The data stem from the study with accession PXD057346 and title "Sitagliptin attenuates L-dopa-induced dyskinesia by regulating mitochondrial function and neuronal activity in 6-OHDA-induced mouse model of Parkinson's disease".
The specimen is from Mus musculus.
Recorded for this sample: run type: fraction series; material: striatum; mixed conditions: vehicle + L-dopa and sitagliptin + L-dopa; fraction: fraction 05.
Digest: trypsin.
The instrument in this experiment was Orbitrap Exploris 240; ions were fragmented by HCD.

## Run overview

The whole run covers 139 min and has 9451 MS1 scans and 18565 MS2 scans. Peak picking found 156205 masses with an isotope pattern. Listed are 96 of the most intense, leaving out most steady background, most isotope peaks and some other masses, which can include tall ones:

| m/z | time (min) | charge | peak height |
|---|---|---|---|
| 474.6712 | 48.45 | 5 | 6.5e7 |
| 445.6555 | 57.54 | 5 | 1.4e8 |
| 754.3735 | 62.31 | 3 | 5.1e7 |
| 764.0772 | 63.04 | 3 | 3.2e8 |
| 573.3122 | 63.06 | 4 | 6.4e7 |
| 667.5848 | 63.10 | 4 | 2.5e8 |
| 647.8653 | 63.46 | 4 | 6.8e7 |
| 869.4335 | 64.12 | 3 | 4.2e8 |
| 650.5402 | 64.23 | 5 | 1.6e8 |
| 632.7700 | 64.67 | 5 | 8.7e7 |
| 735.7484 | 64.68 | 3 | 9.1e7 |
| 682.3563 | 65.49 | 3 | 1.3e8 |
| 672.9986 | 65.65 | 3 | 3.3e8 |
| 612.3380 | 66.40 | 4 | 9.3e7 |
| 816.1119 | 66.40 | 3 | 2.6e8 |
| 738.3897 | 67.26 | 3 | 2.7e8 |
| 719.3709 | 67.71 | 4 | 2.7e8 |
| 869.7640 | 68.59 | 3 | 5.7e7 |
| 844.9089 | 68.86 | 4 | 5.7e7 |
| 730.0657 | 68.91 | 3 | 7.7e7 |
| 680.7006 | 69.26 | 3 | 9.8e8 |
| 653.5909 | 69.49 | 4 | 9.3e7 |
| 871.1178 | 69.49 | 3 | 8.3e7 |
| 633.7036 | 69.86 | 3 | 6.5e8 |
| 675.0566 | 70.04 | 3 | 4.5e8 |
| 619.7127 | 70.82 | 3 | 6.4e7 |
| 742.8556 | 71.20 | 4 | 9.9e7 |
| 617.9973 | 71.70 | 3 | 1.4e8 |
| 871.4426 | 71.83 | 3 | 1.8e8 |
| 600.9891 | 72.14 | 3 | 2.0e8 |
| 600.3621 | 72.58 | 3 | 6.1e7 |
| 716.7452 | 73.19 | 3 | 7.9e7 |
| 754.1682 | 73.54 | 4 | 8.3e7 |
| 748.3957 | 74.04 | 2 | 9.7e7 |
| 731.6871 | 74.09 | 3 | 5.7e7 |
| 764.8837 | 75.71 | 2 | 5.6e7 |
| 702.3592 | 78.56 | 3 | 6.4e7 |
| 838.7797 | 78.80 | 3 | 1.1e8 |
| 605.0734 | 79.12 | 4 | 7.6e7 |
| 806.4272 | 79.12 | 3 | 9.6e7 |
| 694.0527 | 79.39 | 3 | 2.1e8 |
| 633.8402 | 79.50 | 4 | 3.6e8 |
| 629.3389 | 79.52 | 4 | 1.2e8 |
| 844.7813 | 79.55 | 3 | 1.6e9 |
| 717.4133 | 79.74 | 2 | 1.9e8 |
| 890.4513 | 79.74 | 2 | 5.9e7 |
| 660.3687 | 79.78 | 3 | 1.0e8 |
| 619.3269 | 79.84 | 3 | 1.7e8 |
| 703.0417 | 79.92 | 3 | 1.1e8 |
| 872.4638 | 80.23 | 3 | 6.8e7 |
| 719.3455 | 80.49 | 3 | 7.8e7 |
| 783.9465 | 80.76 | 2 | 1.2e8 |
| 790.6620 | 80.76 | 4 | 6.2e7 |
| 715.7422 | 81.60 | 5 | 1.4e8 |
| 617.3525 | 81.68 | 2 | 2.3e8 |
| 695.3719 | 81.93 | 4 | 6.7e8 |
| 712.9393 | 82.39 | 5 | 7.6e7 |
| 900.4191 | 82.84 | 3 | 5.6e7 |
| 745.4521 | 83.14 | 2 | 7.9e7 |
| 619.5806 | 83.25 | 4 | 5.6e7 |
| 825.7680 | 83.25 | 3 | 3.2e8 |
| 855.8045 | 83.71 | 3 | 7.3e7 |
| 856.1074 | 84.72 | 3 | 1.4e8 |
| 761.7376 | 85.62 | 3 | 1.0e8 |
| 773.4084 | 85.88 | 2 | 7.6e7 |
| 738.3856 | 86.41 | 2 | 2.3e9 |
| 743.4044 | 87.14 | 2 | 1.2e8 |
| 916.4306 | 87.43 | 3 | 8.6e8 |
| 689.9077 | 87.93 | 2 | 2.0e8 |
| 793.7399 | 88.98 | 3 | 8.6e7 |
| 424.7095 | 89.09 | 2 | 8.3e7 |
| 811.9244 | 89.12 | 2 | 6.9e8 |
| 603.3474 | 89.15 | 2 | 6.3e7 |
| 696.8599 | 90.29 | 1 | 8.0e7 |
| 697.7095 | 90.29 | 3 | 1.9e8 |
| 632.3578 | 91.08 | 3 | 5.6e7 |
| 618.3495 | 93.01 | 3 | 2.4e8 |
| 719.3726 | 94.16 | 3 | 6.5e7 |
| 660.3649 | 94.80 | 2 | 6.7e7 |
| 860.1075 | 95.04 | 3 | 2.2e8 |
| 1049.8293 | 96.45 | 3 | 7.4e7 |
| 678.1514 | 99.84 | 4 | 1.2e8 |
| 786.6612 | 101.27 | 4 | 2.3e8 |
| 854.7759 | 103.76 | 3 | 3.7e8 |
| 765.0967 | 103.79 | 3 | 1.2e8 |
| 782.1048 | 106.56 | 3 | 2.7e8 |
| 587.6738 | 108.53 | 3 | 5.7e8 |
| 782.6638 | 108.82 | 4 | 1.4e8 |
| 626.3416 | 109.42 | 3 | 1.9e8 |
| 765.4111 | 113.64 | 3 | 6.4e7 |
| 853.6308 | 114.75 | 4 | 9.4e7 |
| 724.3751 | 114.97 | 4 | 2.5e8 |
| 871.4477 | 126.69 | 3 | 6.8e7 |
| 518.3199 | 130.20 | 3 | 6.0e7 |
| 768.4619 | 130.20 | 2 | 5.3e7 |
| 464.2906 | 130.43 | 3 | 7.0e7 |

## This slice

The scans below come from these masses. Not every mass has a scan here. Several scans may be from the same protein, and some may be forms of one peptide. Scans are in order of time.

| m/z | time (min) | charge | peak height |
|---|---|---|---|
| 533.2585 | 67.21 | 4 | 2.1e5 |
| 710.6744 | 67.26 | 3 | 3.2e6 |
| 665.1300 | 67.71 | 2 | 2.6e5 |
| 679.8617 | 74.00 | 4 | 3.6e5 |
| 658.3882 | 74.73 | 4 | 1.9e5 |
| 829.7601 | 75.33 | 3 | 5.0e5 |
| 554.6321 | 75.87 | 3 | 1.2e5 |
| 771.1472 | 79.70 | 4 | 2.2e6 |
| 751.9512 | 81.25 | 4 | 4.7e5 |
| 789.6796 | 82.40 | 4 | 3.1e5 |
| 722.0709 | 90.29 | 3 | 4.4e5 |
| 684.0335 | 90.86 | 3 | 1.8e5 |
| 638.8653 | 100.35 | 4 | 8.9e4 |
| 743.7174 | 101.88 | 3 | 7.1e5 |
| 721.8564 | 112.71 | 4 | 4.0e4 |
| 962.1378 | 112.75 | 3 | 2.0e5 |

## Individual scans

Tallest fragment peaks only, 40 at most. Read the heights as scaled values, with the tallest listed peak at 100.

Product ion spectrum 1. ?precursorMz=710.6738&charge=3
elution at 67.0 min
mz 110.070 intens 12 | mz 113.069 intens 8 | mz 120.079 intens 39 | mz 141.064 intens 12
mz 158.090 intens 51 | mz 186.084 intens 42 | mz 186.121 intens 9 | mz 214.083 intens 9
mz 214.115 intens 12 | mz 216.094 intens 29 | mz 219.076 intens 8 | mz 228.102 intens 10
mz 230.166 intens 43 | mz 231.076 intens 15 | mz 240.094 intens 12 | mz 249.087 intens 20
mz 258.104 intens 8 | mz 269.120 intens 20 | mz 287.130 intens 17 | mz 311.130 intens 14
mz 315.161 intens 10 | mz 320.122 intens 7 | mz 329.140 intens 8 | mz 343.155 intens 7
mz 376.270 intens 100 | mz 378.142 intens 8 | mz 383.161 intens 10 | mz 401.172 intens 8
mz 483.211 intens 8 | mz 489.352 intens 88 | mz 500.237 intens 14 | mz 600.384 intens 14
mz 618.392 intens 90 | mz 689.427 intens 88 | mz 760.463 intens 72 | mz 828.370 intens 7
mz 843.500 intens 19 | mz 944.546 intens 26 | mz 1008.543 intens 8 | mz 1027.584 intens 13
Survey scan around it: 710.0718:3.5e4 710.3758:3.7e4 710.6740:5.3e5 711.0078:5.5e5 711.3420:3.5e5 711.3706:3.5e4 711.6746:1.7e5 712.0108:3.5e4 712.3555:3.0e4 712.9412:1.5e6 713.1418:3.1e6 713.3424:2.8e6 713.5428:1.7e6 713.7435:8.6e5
Interpreted peaks: 120.079 = immonium F, 158.090 = a2, 186.084 = b2, 186.121 = internal NV-CO, 214.115 = internal NV, 216.094 = internal TN, 219.076 = internal M[Oxidation]A, 230.166 = tag ion, 231.076 = internal TM[Oxidation]-H2O, 240.094 = internal EQ-H2O, 249.087 = internal TM[Oxidation], 258.104 = internal EQ, 269.120 = b3-H2O, 287.130 = b3, 315.161 = internal TNV, 320.122 = internal TM[Oxidation]A, 343.155 = internal NVE, 376.270 = y1, 383.161 = b4-H2O, 401.172 = b4, 483.211 = b5-NH3, 489.352 = y2, 500.237 = b5, 600.384 = y3-H2O, 618.392 = y3, 689.427 = y4, 760.463 = y5, 843.500 = y6-CH4SO, 944.546 = y7-CH4SO, 1008.543 = y7
Likeliest peptide: NATNVEQSFMTM[Oxidation]AAEIK[TMT6plex] (0.90); NATNVEQSFM[Oxidation]TMAAEIK[TMT6plex] (0.10)

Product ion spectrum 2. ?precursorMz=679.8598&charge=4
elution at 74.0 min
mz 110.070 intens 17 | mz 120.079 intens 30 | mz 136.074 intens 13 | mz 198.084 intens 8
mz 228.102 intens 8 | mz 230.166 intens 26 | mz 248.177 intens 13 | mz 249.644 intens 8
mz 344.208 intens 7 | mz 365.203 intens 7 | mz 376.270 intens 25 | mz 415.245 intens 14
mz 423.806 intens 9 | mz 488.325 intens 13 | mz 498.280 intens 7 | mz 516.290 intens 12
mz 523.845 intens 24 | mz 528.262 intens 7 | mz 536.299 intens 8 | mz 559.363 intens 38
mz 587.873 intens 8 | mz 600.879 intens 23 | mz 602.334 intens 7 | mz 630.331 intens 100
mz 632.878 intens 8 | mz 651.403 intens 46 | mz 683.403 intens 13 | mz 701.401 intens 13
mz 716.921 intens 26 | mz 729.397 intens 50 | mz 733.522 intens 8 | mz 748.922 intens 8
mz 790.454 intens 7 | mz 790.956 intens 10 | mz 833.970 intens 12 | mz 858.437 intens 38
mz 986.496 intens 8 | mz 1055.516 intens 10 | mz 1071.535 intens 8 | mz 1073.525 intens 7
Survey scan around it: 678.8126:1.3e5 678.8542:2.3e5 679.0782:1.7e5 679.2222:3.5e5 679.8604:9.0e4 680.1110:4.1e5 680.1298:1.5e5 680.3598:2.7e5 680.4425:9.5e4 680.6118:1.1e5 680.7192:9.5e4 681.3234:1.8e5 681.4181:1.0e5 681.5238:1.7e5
Interpreted peaks: 120.079 = immonium F, 230.166 = tag ion, 344.208 = b1, 376.270 = y1, 415.245 = b2, 423.806 = y3++, 488.325 = y4++, 498.280 = b3-H2O, 516.290 = b3, 523.845 = y5++, 559.363 = y6++, 600.879 = y7-CH4SO++, 602.334 = a4, 630.331 = b4, 632.878 = y7++, 651.403 = y8-CH4SO++, 683.403 = y8++, 701.401 = a5, 716.921 = y9-CH4SO++, 729.397 = b5, 733.522 = y2, 748.922 = y9++, 858.437 = b6, 986.496 = b7, 1055.516 = b8-H2O, 1073.525 = b8
Likeliest peptide: [TMT6plex]-NATNVEQSFMTM[Oxidation]AAEIK[TMT6plex]K[TMT6plex] (0.98)

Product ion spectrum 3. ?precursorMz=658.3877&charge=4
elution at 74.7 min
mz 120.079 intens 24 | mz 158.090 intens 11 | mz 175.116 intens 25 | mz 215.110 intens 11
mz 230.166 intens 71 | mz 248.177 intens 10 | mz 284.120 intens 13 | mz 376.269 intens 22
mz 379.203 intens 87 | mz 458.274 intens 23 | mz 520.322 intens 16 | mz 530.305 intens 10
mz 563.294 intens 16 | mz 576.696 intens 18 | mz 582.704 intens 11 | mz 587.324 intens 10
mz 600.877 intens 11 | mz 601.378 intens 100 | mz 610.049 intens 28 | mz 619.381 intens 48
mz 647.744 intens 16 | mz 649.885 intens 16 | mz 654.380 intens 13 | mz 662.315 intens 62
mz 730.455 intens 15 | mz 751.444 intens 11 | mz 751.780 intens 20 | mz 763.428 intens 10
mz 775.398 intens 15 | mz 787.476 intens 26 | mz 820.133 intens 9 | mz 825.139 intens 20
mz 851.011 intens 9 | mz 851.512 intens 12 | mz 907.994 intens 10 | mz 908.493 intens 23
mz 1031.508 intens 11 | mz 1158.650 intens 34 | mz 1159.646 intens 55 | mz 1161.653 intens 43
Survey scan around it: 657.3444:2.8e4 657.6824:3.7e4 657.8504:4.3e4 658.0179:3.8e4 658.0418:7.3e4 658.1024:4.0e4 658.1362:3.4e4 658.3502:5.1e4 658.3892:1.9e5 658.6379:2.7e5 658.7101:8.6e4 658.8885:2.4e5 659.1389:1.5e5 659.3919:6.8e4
Interpreted peaks: 120.079 = immonium F, 158.090 = y1-NH3, 175.116 = y1, 215.110 = y2-NH3, 230.166 = tag ion, 284.120 = internal PAD, 379.203 = y3, 458.274 = b2, 576.696 = b9+++, 619.381 = b10+++, 662.315 = y6, 751.444 = b14+++, 751.780 = b14+++ iso1, 763.428 = y16+++, 775.398 = y7, 1031.508 = y9
Likeliest peptide: [TMT6plex]-LDLSK[TMT6plex]NK[TMT6plex]LQQLPADFGR (0.99)

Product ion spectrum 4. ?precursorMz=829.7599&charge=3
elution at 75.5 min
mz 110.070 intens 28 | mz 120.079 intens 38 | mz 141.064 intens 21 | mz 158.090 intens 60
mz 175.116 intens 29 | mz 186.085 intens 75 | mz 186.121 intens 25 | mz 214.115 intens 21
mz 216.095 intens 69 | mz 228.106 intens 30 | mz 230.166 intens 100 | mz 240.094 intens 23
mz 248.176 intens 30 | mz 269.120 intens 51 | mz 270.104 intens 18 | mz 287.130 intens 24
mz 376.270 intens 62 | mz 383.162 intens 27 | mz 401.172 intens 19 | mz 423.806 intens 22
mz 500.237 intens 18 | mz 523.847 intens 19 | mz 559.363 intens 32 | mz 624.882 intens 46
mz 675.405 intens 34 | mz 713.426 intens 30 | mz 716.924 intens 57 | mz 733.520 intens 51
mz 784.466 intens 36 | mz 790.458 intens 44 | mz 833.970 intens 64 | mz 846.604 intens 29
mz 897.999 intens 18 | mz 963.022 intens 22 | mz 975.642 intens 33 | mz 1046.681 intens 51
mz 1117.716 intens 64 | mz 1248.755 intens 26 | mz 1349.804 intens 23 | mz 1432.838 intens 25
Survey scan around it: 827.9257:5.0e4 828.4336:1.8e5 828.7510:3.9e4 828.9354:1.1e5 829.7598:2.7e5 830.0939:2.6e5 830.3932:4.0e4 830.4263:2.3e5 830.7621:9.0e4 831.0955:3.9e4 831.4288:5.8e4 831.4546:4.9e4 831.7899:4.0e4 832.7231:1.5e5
Compared with scan 2, this peptide measures about 229.15 Da lighter. Recurring here: that scan's y1, y2, y3++, y5++ and y6++. Shifted by that mass: that scan's b3 to 287.130, b4 to 401.172, b5 to 500.237.
Interpreted peaks: 120.079 = immonium F, 158.090 = a2, 186.085 = b2, 186.121 = internal NV-CO, 214.115 = internal NV, 216.095 = internal TN, 230.166 = tag ion, 269.120 = b3-H2O, 270.104 = b3-NH3, 287.130 = b3, 376.270 = y1, 383.162 = b4-H2O, 401.172 = b4, 423.806 = y3++, 500.237 = b5, 523.847 = y5++, 559.363 = y6++, 624.882 = y7++, 675.405 = y8++, 733.520 = y2, 846.604 = y3, 975.642 = y4, 1046.681 = y5, 1117.716 = y6, 1248.755 = y7, 1349.804 = y8, 1432.838 = y9-CH4SO
Likeliest peptide: NATNVEQSFM[Oxidation]TMAAEIK[TMT6plex]K[TMT6plex] (0.99)

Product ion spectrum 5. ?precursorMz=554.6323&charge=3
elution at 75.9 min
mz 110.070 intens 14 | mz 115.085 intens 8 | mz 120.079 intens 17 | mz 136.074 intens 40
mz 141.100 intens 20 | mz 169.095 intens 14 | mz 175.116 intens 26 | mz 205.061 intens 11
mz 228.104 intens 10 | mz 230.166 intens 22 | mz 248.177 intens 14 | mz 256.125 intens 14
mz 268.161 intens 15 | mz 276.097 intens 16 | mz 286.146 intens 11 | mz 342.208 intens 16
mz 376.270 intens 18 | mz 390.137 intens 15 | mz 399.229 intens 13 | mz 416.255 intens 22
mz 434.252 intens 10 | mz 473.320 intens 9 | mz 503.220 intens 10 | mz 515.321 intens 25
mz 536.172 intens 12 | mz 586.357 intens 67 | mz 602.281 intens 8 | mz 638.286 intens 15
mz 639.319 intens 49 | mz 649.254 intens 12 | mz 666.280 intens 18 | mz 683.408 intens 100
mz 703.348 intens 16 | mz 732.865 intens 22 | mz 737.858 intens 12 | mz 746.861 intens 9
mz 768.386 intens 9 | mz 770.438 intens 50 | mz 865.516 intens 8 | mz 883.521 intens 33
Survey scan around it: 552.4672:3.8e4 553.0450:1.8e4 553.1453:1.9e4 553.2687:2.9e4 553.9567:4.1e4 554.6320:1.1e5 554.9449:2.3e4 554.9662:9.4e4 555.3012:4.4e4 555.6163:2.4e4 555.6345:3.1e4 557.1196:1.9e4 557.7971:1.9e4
Interpreted peaks: 136.074 = immonium Y, 141.100 = internal PA-CO, 169.095 = internal PA, 175.116 = y1, 205.061 = internal GM[Oxidation], 256.125 = internal SPA, 268.161 = internal PAV, 276.097 = internal AGM[Oxidation], 286.146 = y2-NH3, 342.208 = y6++, 390.137 = internal NAGM[Oxidation], 399.229 = y3-NH3, 416.255 = y3, 503.220 = b5, 515.321 = y4, 586.357 = y5, 602.281 = b6-CH4SO, 638.286 = a6, 649.254 = b6-NH3, 666.280 = b6, 683.408 = y6, 770.438 = y7, 865.516 = y8-H2O, 883.521 = y8
Likeliest peptide: INAGM[Oxidation]YILSPAVLQR (0.99)

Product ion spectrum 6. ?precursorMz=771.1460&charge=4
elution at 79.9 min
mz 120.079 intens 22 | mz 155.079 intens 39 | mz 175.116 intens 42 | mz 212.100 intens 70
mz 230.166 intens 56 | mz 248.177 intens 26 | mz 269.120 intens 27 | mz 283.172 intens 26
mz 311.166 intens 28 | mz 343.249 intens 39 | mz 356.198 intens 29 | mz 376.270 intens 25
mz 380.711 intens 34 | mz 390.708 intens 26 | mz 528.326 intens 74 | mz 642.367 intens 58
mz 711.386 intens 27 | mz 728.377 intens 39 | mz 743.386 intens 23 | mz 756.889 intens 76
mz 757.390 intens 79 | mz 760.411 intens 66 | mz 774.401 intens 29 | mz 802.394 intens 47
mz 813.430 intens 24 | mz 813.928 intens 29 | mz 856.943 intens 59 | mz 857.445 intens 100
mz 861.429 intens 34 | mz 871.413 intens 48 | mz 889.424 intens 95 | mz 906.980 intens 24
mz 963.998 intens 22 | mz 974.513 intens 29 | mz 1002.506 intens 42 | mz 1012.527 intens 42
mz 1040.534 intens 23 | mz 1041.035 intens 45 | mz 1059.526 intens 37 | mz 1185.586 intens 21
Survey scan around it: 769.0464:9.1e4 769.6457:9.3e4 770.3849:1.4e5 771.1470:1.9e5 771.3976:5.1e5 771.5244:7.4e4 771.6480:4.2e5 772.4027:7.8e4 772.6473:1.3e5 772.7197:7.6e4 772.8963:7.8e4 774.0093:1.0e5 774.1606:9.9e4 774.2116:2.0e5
Interpreted peaks: 155.079 = internal GP, 175.116 = y1, 212.100 = internal PN, 230.166 = tag ion, 269.120 = internal GPN, 311.166 = internal PNV, 343.249 = b1, 380.711 = y6++, 528.326 = b3, 642.367 = b4, 728.377 = y13++, 743.386 = y6-NH3, 756.889 = y14++, 757.390 = y14++ iso1, 760.411 = y6, 774.401 = a5, 802.394 = b5, 813.430 = y15++, 813.928 = y15++ iso1, 856.943 = y16++, 857.445 = y16++ iso1, 861.429 = a6, 871.413 = b6-H2O, 889.424 = b6, 974.513 = a7, 1002.506 = b7, 1040.534 = y20++, 1041.035 = y20++ iso1, 1059.526 = b8, 1185.586 = y10-NH3
Likeliest peptide: [TMT6plex]-IGQNC[Carbamidomethyl]SIGPNVSLGPGVVVEDGVC[Carbamidomethyl]IRR (0.99)

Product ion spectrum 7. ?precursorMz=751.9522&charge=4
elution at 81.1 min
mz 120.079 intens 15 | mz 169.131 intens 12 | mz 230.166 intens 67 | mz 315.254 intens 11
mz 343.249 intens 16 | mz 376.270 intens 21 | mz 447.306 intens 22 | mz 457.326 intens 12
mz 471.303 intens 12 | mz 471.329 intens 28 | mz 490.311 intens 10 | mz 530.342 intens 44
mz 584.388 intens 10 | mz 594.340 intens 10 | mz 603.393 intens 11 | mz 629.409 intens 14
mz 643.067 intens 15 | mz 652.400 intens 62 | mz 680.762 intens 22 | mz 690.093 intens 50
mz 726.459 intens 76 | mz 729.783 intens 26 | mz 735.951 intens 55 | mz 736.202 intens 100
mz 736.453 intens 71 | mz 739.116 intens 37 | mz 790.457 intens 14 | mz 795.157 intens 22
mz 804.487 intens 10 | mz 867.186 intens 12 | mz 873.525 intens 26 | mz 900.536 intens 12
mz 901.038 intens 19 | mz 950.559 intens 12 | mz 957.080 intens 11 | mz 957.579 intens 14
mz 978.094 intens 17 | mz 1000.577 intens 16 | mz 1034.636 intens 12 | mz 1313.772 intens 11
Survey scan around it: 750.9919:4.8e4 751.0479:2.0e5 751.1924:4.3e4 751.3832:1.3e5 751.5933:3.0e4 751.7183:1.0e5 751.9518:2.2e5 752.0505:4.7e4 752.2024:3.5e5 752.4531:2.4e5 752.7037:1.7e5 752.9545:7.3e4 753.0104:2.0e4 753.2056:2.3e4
Interpreted peaks: 120.079 = immonium F, 230.166 = tag ion, 315.254 = a1, 343.249 = b1, 376.270 = y1, 447.306 = y2, 471.303 = b2, 471.329 = b4++, 530.342 = y3-CH4SO, 584.388 = b3, 594.340 = y3, 629.409 = y4-CH4SO, 652.400 = b11+++, 690.093 = b12+++, 726.459 = y5-CH4SO, 735.951 = p-CH4SO++++, 736.202 = p-CH4SO++++ iso1, 736.453 = p-CH4SO++++ iso2, 739.116 = b13+++, 790.457 = y5, 804.487 = b15+++, 873.525 = y6-CH4SO, 978.094 = b11++, 1034.636 = b12++
Likeliest peptide: [TMT6plex]-IQLK[TMT6plex]PTSIEK[TMT6plex]EIFPVM[Oxidation]AK[TMT6plex] (0.99)

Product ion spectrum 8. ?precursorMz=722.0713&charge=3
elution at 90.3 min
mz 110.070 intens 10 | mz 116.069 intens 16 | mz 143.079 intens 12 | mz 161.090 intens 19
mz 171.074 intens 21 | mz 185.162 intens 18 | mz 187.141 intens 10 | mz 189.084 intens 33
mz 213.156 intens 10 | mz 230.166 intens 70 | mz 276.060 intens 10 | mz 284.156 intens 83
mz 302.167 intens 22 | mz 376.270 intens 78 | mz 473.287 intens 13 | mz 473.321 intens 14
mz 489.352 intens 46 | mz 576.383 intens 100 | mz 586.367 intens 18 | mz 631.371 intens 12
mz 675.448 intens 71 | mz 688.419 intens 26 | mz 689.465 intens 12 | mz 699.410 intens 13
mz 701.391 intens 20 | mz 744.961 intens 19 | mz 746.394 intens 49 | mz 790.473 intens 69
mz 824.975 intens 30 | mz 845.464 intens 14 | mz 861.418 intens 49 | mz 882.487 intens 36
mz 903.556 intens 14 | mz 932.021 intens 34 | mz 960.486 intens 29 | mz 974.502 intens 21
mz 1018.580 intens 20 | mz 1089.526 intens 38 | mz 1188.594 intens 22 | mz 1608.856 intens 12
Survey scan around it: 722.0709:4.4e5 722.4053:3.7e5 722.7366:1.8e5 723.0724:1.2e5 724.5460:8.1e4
Interpreted peaks: 161.090 = a2, 171.074 = b2-H2O, 185.162 = internal IV-CO, 189.084 = b2, 213.156 = internal IV, 230.166 = tag ion, 276.060 = internal DC[Carbamidomethyl], 284.156 = b3-H2O, 302.167 = b3, 376.270 = y1, 473.287 = internal K[TMT6plex]D, 489.352 = y2, 576.383 = y3, 586.367 = internal LK[TMT6plex]D, 631.371 = internal C[Carbamidomethyl]LK[TMT6plex], 675.448 = y4, 688.419 = y8++, 701.391 = internal K[TMT6plex]DLD, 744.961 = y9++, 746.394 = internal DC[Carbamidomethyl]LK[TMT6plex], 790.473 = y5, 824.975 = y10++, 882.487 = y11++, 903.556 = y6, 932.021 = y12++, 1018.580 = y7
Likeliest peptide: STIVDC[Carbamidomethyl]LK[TMT6plex]DLDVSIK[TMT6plex] (0.99)

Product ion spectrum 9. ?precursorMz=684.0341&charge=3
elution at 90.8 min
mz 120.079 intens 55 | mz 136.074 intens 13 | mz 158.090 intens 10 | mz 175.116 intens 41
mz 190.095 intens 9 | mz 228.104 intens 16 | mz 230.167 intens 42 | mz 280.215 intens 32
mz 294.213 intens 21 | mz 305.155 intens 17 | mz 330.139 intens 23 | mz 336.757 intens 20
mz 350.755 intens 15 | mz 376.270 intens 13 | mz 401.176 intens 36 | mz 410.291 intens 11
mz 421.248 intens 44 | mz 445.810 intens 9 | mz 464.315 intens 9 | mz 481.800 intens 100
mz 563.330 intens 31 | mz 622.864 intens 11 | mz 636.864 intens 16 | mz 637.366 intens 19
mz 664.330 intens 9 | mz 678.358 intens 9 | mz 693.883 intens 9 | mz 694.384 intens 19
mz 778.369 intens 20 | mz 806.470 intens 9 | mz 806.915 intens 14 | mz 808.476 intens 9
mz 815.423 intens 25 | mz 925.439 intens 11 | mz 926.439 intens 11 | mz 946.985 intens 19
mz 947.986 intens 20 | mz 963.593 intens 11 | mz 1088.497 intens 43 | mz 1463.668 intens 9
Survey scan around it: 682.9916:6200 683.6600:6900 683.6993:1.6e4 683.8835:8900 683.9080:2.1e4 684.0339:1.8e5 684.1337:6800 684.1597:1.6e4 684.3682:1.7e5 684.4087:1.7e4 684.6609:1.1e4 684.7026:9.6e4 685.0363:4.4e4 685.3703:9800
Interpreted peaks: 120.079 = immonium F, 136.074 = immonium Y, 158.090 = y1-NH3, 175.116 = y1, 230.167 = tag ion, 294.213 = b1++, 305.155 = y2-NH3, 350.755 = b2++, 421.248 = y3, 481.800 = b4++, 563.330 = b5++, 636.864 = b6++, 637.366 = b6++ iso1, 664.330 = y5, 678.358 = p-NH3+++, 693.883 = b7++, 778.369 = y6, 806.915 = b9-NH3++, 815.423 = b9++, 925.439 = y7, 926.439 = y7 iso1, 1088.497 = y8, 1463.668 = y11
Likeliest peptide: [TMT6plex]-K[TMT6plex]LFDYFNQDVFR (0.99)

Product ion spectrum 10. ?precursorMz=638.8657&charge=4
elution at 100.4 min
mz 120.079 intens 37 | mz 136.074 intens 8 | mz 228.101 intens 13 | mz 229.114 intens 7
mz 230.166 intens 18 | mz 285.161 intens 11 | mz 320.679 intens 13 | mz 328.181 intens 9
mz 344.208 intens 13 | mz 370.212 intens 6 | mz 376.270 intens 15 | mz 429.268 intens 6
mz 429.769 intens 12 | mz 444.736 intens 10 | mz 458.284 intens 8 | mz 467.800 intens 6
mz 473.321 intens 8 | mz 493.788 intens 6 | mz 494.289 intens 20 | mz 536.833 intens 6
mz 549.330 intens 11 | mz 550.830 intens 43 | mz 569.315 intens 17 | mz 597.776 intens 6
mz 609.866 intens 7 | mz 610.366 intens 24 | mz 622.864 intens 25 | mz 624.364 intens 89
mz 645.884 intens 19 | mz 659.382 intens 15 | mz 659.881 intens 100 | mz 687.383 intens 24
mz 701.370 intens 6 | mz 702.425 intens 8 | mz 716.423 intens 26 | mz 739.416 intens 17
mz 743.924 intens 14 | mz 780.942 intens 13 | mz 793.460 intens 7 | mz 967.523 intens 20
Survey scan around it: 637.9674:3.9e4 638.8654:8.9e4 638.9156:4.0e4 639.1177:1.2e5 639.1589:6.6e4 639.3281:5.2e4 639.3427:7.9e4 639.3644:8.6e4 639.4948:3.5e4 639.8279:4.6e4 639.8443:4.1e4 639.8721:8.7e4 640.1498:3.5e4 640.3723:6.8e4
Interpreted peaks: 120.079 = immonium F, 136.074 = immonium Y, 230.166 = tag ion, 328.181 = internal VLD, 344.208 = b1, 376.270 = y1, 467.800 = y4++, 549.330 = y5++, 569.315 = b3, 622.864 = y6++, 687.383 = y7++, 739.416 = b5, 743.924 = y8++, 793.460 = y9++, 967.523 = b7
Likeliest peptide: [TMT6plex]-NPQAVLDVLEFYNSK[TMT6plex]K[TMT6plex] (0.99)

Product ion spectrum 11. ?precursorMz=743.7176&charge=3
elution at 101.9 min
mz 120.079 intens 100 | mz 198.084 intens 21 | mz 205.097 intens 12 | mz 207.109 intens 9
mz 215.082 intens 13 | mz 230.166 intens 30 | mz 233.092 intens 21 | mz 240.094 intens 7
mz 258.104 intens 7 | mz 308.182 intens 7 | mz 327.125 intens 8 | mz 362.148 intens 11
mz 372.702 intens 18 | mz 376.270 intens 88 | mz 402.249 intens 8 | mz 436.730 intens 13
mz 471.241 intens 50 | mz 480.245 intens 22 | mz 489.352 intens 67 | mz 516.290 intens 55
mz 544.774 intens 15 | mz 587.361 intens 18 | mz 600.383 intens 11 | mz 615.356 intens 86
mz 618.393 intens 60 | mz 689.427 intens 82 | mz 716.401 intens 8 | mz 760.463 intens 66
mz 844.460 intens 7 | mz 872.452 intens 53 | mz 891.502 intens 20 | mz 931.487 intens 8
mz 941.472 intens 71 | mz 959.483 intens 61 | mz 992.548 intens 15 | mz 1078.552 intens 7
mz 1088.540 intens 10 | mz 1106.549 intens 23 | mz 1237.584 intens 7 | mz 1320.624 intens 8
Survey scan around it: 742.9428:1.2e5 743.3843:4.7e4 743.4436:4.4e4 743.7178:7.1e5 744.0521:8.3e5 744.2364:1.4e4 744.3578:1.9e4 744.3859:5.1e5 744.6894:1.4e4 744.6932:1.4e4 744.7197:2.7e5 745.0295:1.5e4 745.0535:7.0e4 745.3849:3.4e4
Compared with scan 1, this peptide measures about 99.13 Da heavier. Shared peaks include scan 1's y1, y2, y3, y4 and y5.
Interpreted peaks: 120.079 = immonium F, 205.097 = internal MT-CO, 215.082 = internal MT-H2O, 230.166 = tag ion, 233.092 = internal MT, 240.094 = internal EQ-H2O, 258.104 = internal EQ, 376.270 = y1, 402.249 = b2, 489.352 = y2, 516.290 = b3, 587.361 = a4, 600.383 = y3-H2O, 615.356 = b4, 618.393 = y3, 689.427 = y4, 760.463 = y5, 844.460 = a6, 872.452 = b6, 891.502 = y6, 931.487 = a7, 941.472 = b7-H2O, 959.483 = b7, 992.548 = y7, 1078.552 = a8, 1088.540 = b8-H2O, 1106.549 = b8, 1237.584 = b9, 1320.624 = b10-H2O
Likeliest peptide: [TMT6plex]-ATNVEQSFMTMAAEIK[TMT6plex] (0.99)

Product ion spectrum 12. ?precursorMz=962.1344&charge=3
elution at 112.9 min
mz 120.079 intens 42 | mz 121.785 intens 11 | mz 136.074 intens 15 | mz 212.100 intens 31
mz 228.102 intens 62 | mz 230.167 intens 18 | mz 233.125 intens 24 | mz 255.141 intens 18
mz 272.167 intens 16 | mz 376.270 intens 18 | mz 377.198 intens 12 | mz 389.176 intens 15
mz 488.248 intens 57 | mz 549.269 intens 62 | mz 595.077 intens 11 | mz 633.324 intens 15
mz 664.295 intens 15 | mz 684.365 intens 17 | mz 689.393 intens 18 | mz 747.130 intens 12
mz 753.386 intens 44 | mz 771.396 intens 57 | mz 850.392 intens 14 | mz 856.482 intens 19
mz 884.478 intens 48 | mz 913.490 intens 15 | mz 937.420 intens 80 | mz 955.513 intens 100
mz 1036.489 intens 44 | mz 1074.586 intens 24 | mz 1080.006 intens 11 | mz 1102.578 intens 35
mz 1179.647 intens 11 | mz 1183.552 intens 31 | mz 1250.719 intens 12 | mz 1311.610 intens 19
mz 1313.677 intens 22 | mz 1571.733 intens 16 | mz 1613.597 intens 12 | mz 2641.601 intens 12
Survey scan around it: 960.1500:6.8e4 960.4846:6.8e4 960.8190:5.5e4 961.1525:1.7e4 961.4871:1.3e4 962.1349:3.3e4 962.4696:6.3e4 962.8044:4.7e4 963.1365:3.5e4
Interpreted peaks: 120.079 = immonium F, 136.074 = immonium Y, 212.100 = internal PN, 230.167 = tag ion, 255.141 = y2-NH3, 272.167 = y2, 389.176 = internal PYQ, 488.248 = b2, 549.269 = y4, 664.295 = y5, 684.365 = b4, 753.386 = b5-H2O, 771.396 = b5, 850.392 = y7, 856.482 = a6, 884.478 = b6, 937.420 = y8, 955.513 = b7, 1036.489 = y9, 1074.586 = a8, 1102.578 = b8, 1183.552 = y10, 1311.610 = y11, 1313.677 = b10, 1571.733 = y13
Likeliest peptide: [TMT6plex]-EEPVSLAFPNPYQFVSSVDYNPR (0.99)

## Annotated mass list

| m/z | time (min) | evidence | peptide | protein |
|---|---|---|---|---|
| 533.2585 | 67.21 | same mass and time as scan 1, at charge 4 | NATNVEQSFMTM[Oxidation]AAEIK[TMT6plex] (site uncertain) | Rab1a |
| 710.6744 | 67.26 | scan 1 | NATNVEQSFMTM[Oxidation]AAEIK[TMT6plex] (site uncertain) | Rab1a |
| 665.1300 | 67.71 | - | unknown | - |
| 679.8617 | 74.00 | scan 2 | [TMT6plex]-NATNVEQSFMTM[Oxidation]AAEIK[TMT6plex]K[TMT6plex] | Rab1a |
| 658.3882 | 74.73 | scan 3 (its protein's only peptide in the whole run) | [TMT6plex]-LDLSK[TMT6plex]NK[TMT6plex]LQQLPADFGR | Lrrc59 (rests on one peptide) |
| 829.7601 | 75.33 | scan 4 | NATNVEQSFM[Oxidation]TMAAEIK[TMT6plex]K[TMT6plex] | Rab1a |
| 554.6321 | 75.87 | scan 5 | INAGM[Oxidation]YILSPAVLQR | Gmppb |
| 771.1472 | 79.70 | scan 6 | [TMT6plex]-IGQNC[Carbamidomethyl]SIGPNVSLGPGVVVEDGVC[Carbamidomethyl]IRR | Gmppb |
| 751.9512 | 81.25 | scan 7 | [TMT6plex]-IQLK[TMT6plex]PTSIEK[TMT6plex]EIFPVM[Oxidation]AK[TMT6plex] | Gmppb |
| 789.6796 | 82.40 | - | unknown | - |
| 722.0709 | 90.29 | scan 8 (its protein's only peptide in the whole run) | STIVDC[Carbamidomethyl]LK[TMT6plex]DLDVSIK[TMT6plex] | Ap1g1 (rests on one peptide) |
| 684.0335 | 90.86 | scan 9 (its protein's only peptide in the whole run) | [TMT6plex]-K[TMT6plex]LFDYFNQDVFR | Inpp5a (rests on one peptide) |
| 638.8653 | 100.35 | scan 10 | [TMT6plex]-NPQAVLDVLEFYNSK[TMT6plex]K[TMT6plex] | Pak1 |
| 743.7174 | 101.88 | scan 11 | [TMT6plex]-ATNVEQSFMTMAAEIK[TMT6plex] | Rab1a |
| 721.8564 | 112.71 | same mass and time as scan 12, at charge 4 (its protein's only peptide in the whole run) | [TMT6plex]-EEPVSLAFPNPYQFVSSVDYNPR | Adgrl1 (rests on one peptide) |
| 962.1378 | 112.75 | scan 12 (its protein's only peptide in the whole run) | [TMT6plex]-EEPVSLAFPNPYQFVSSVDYNPR | Adgrl1 (rests on one peptide) |

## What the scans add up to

- Scans 1, 2, 4 and 11: 3 peptides of Ras-related protein Rab-1A (Rab1a, P62821). These scans cover residues 157-174 of its 205 residues.
- Scans 5, 6 and 7: 3 peptides of Mannose-1-phosphate guanylyltransferase catalytic subunit beta (Gmppb, Q8BTZ7). These scans cover residues 171-203 and 262-288 of its 360 residues.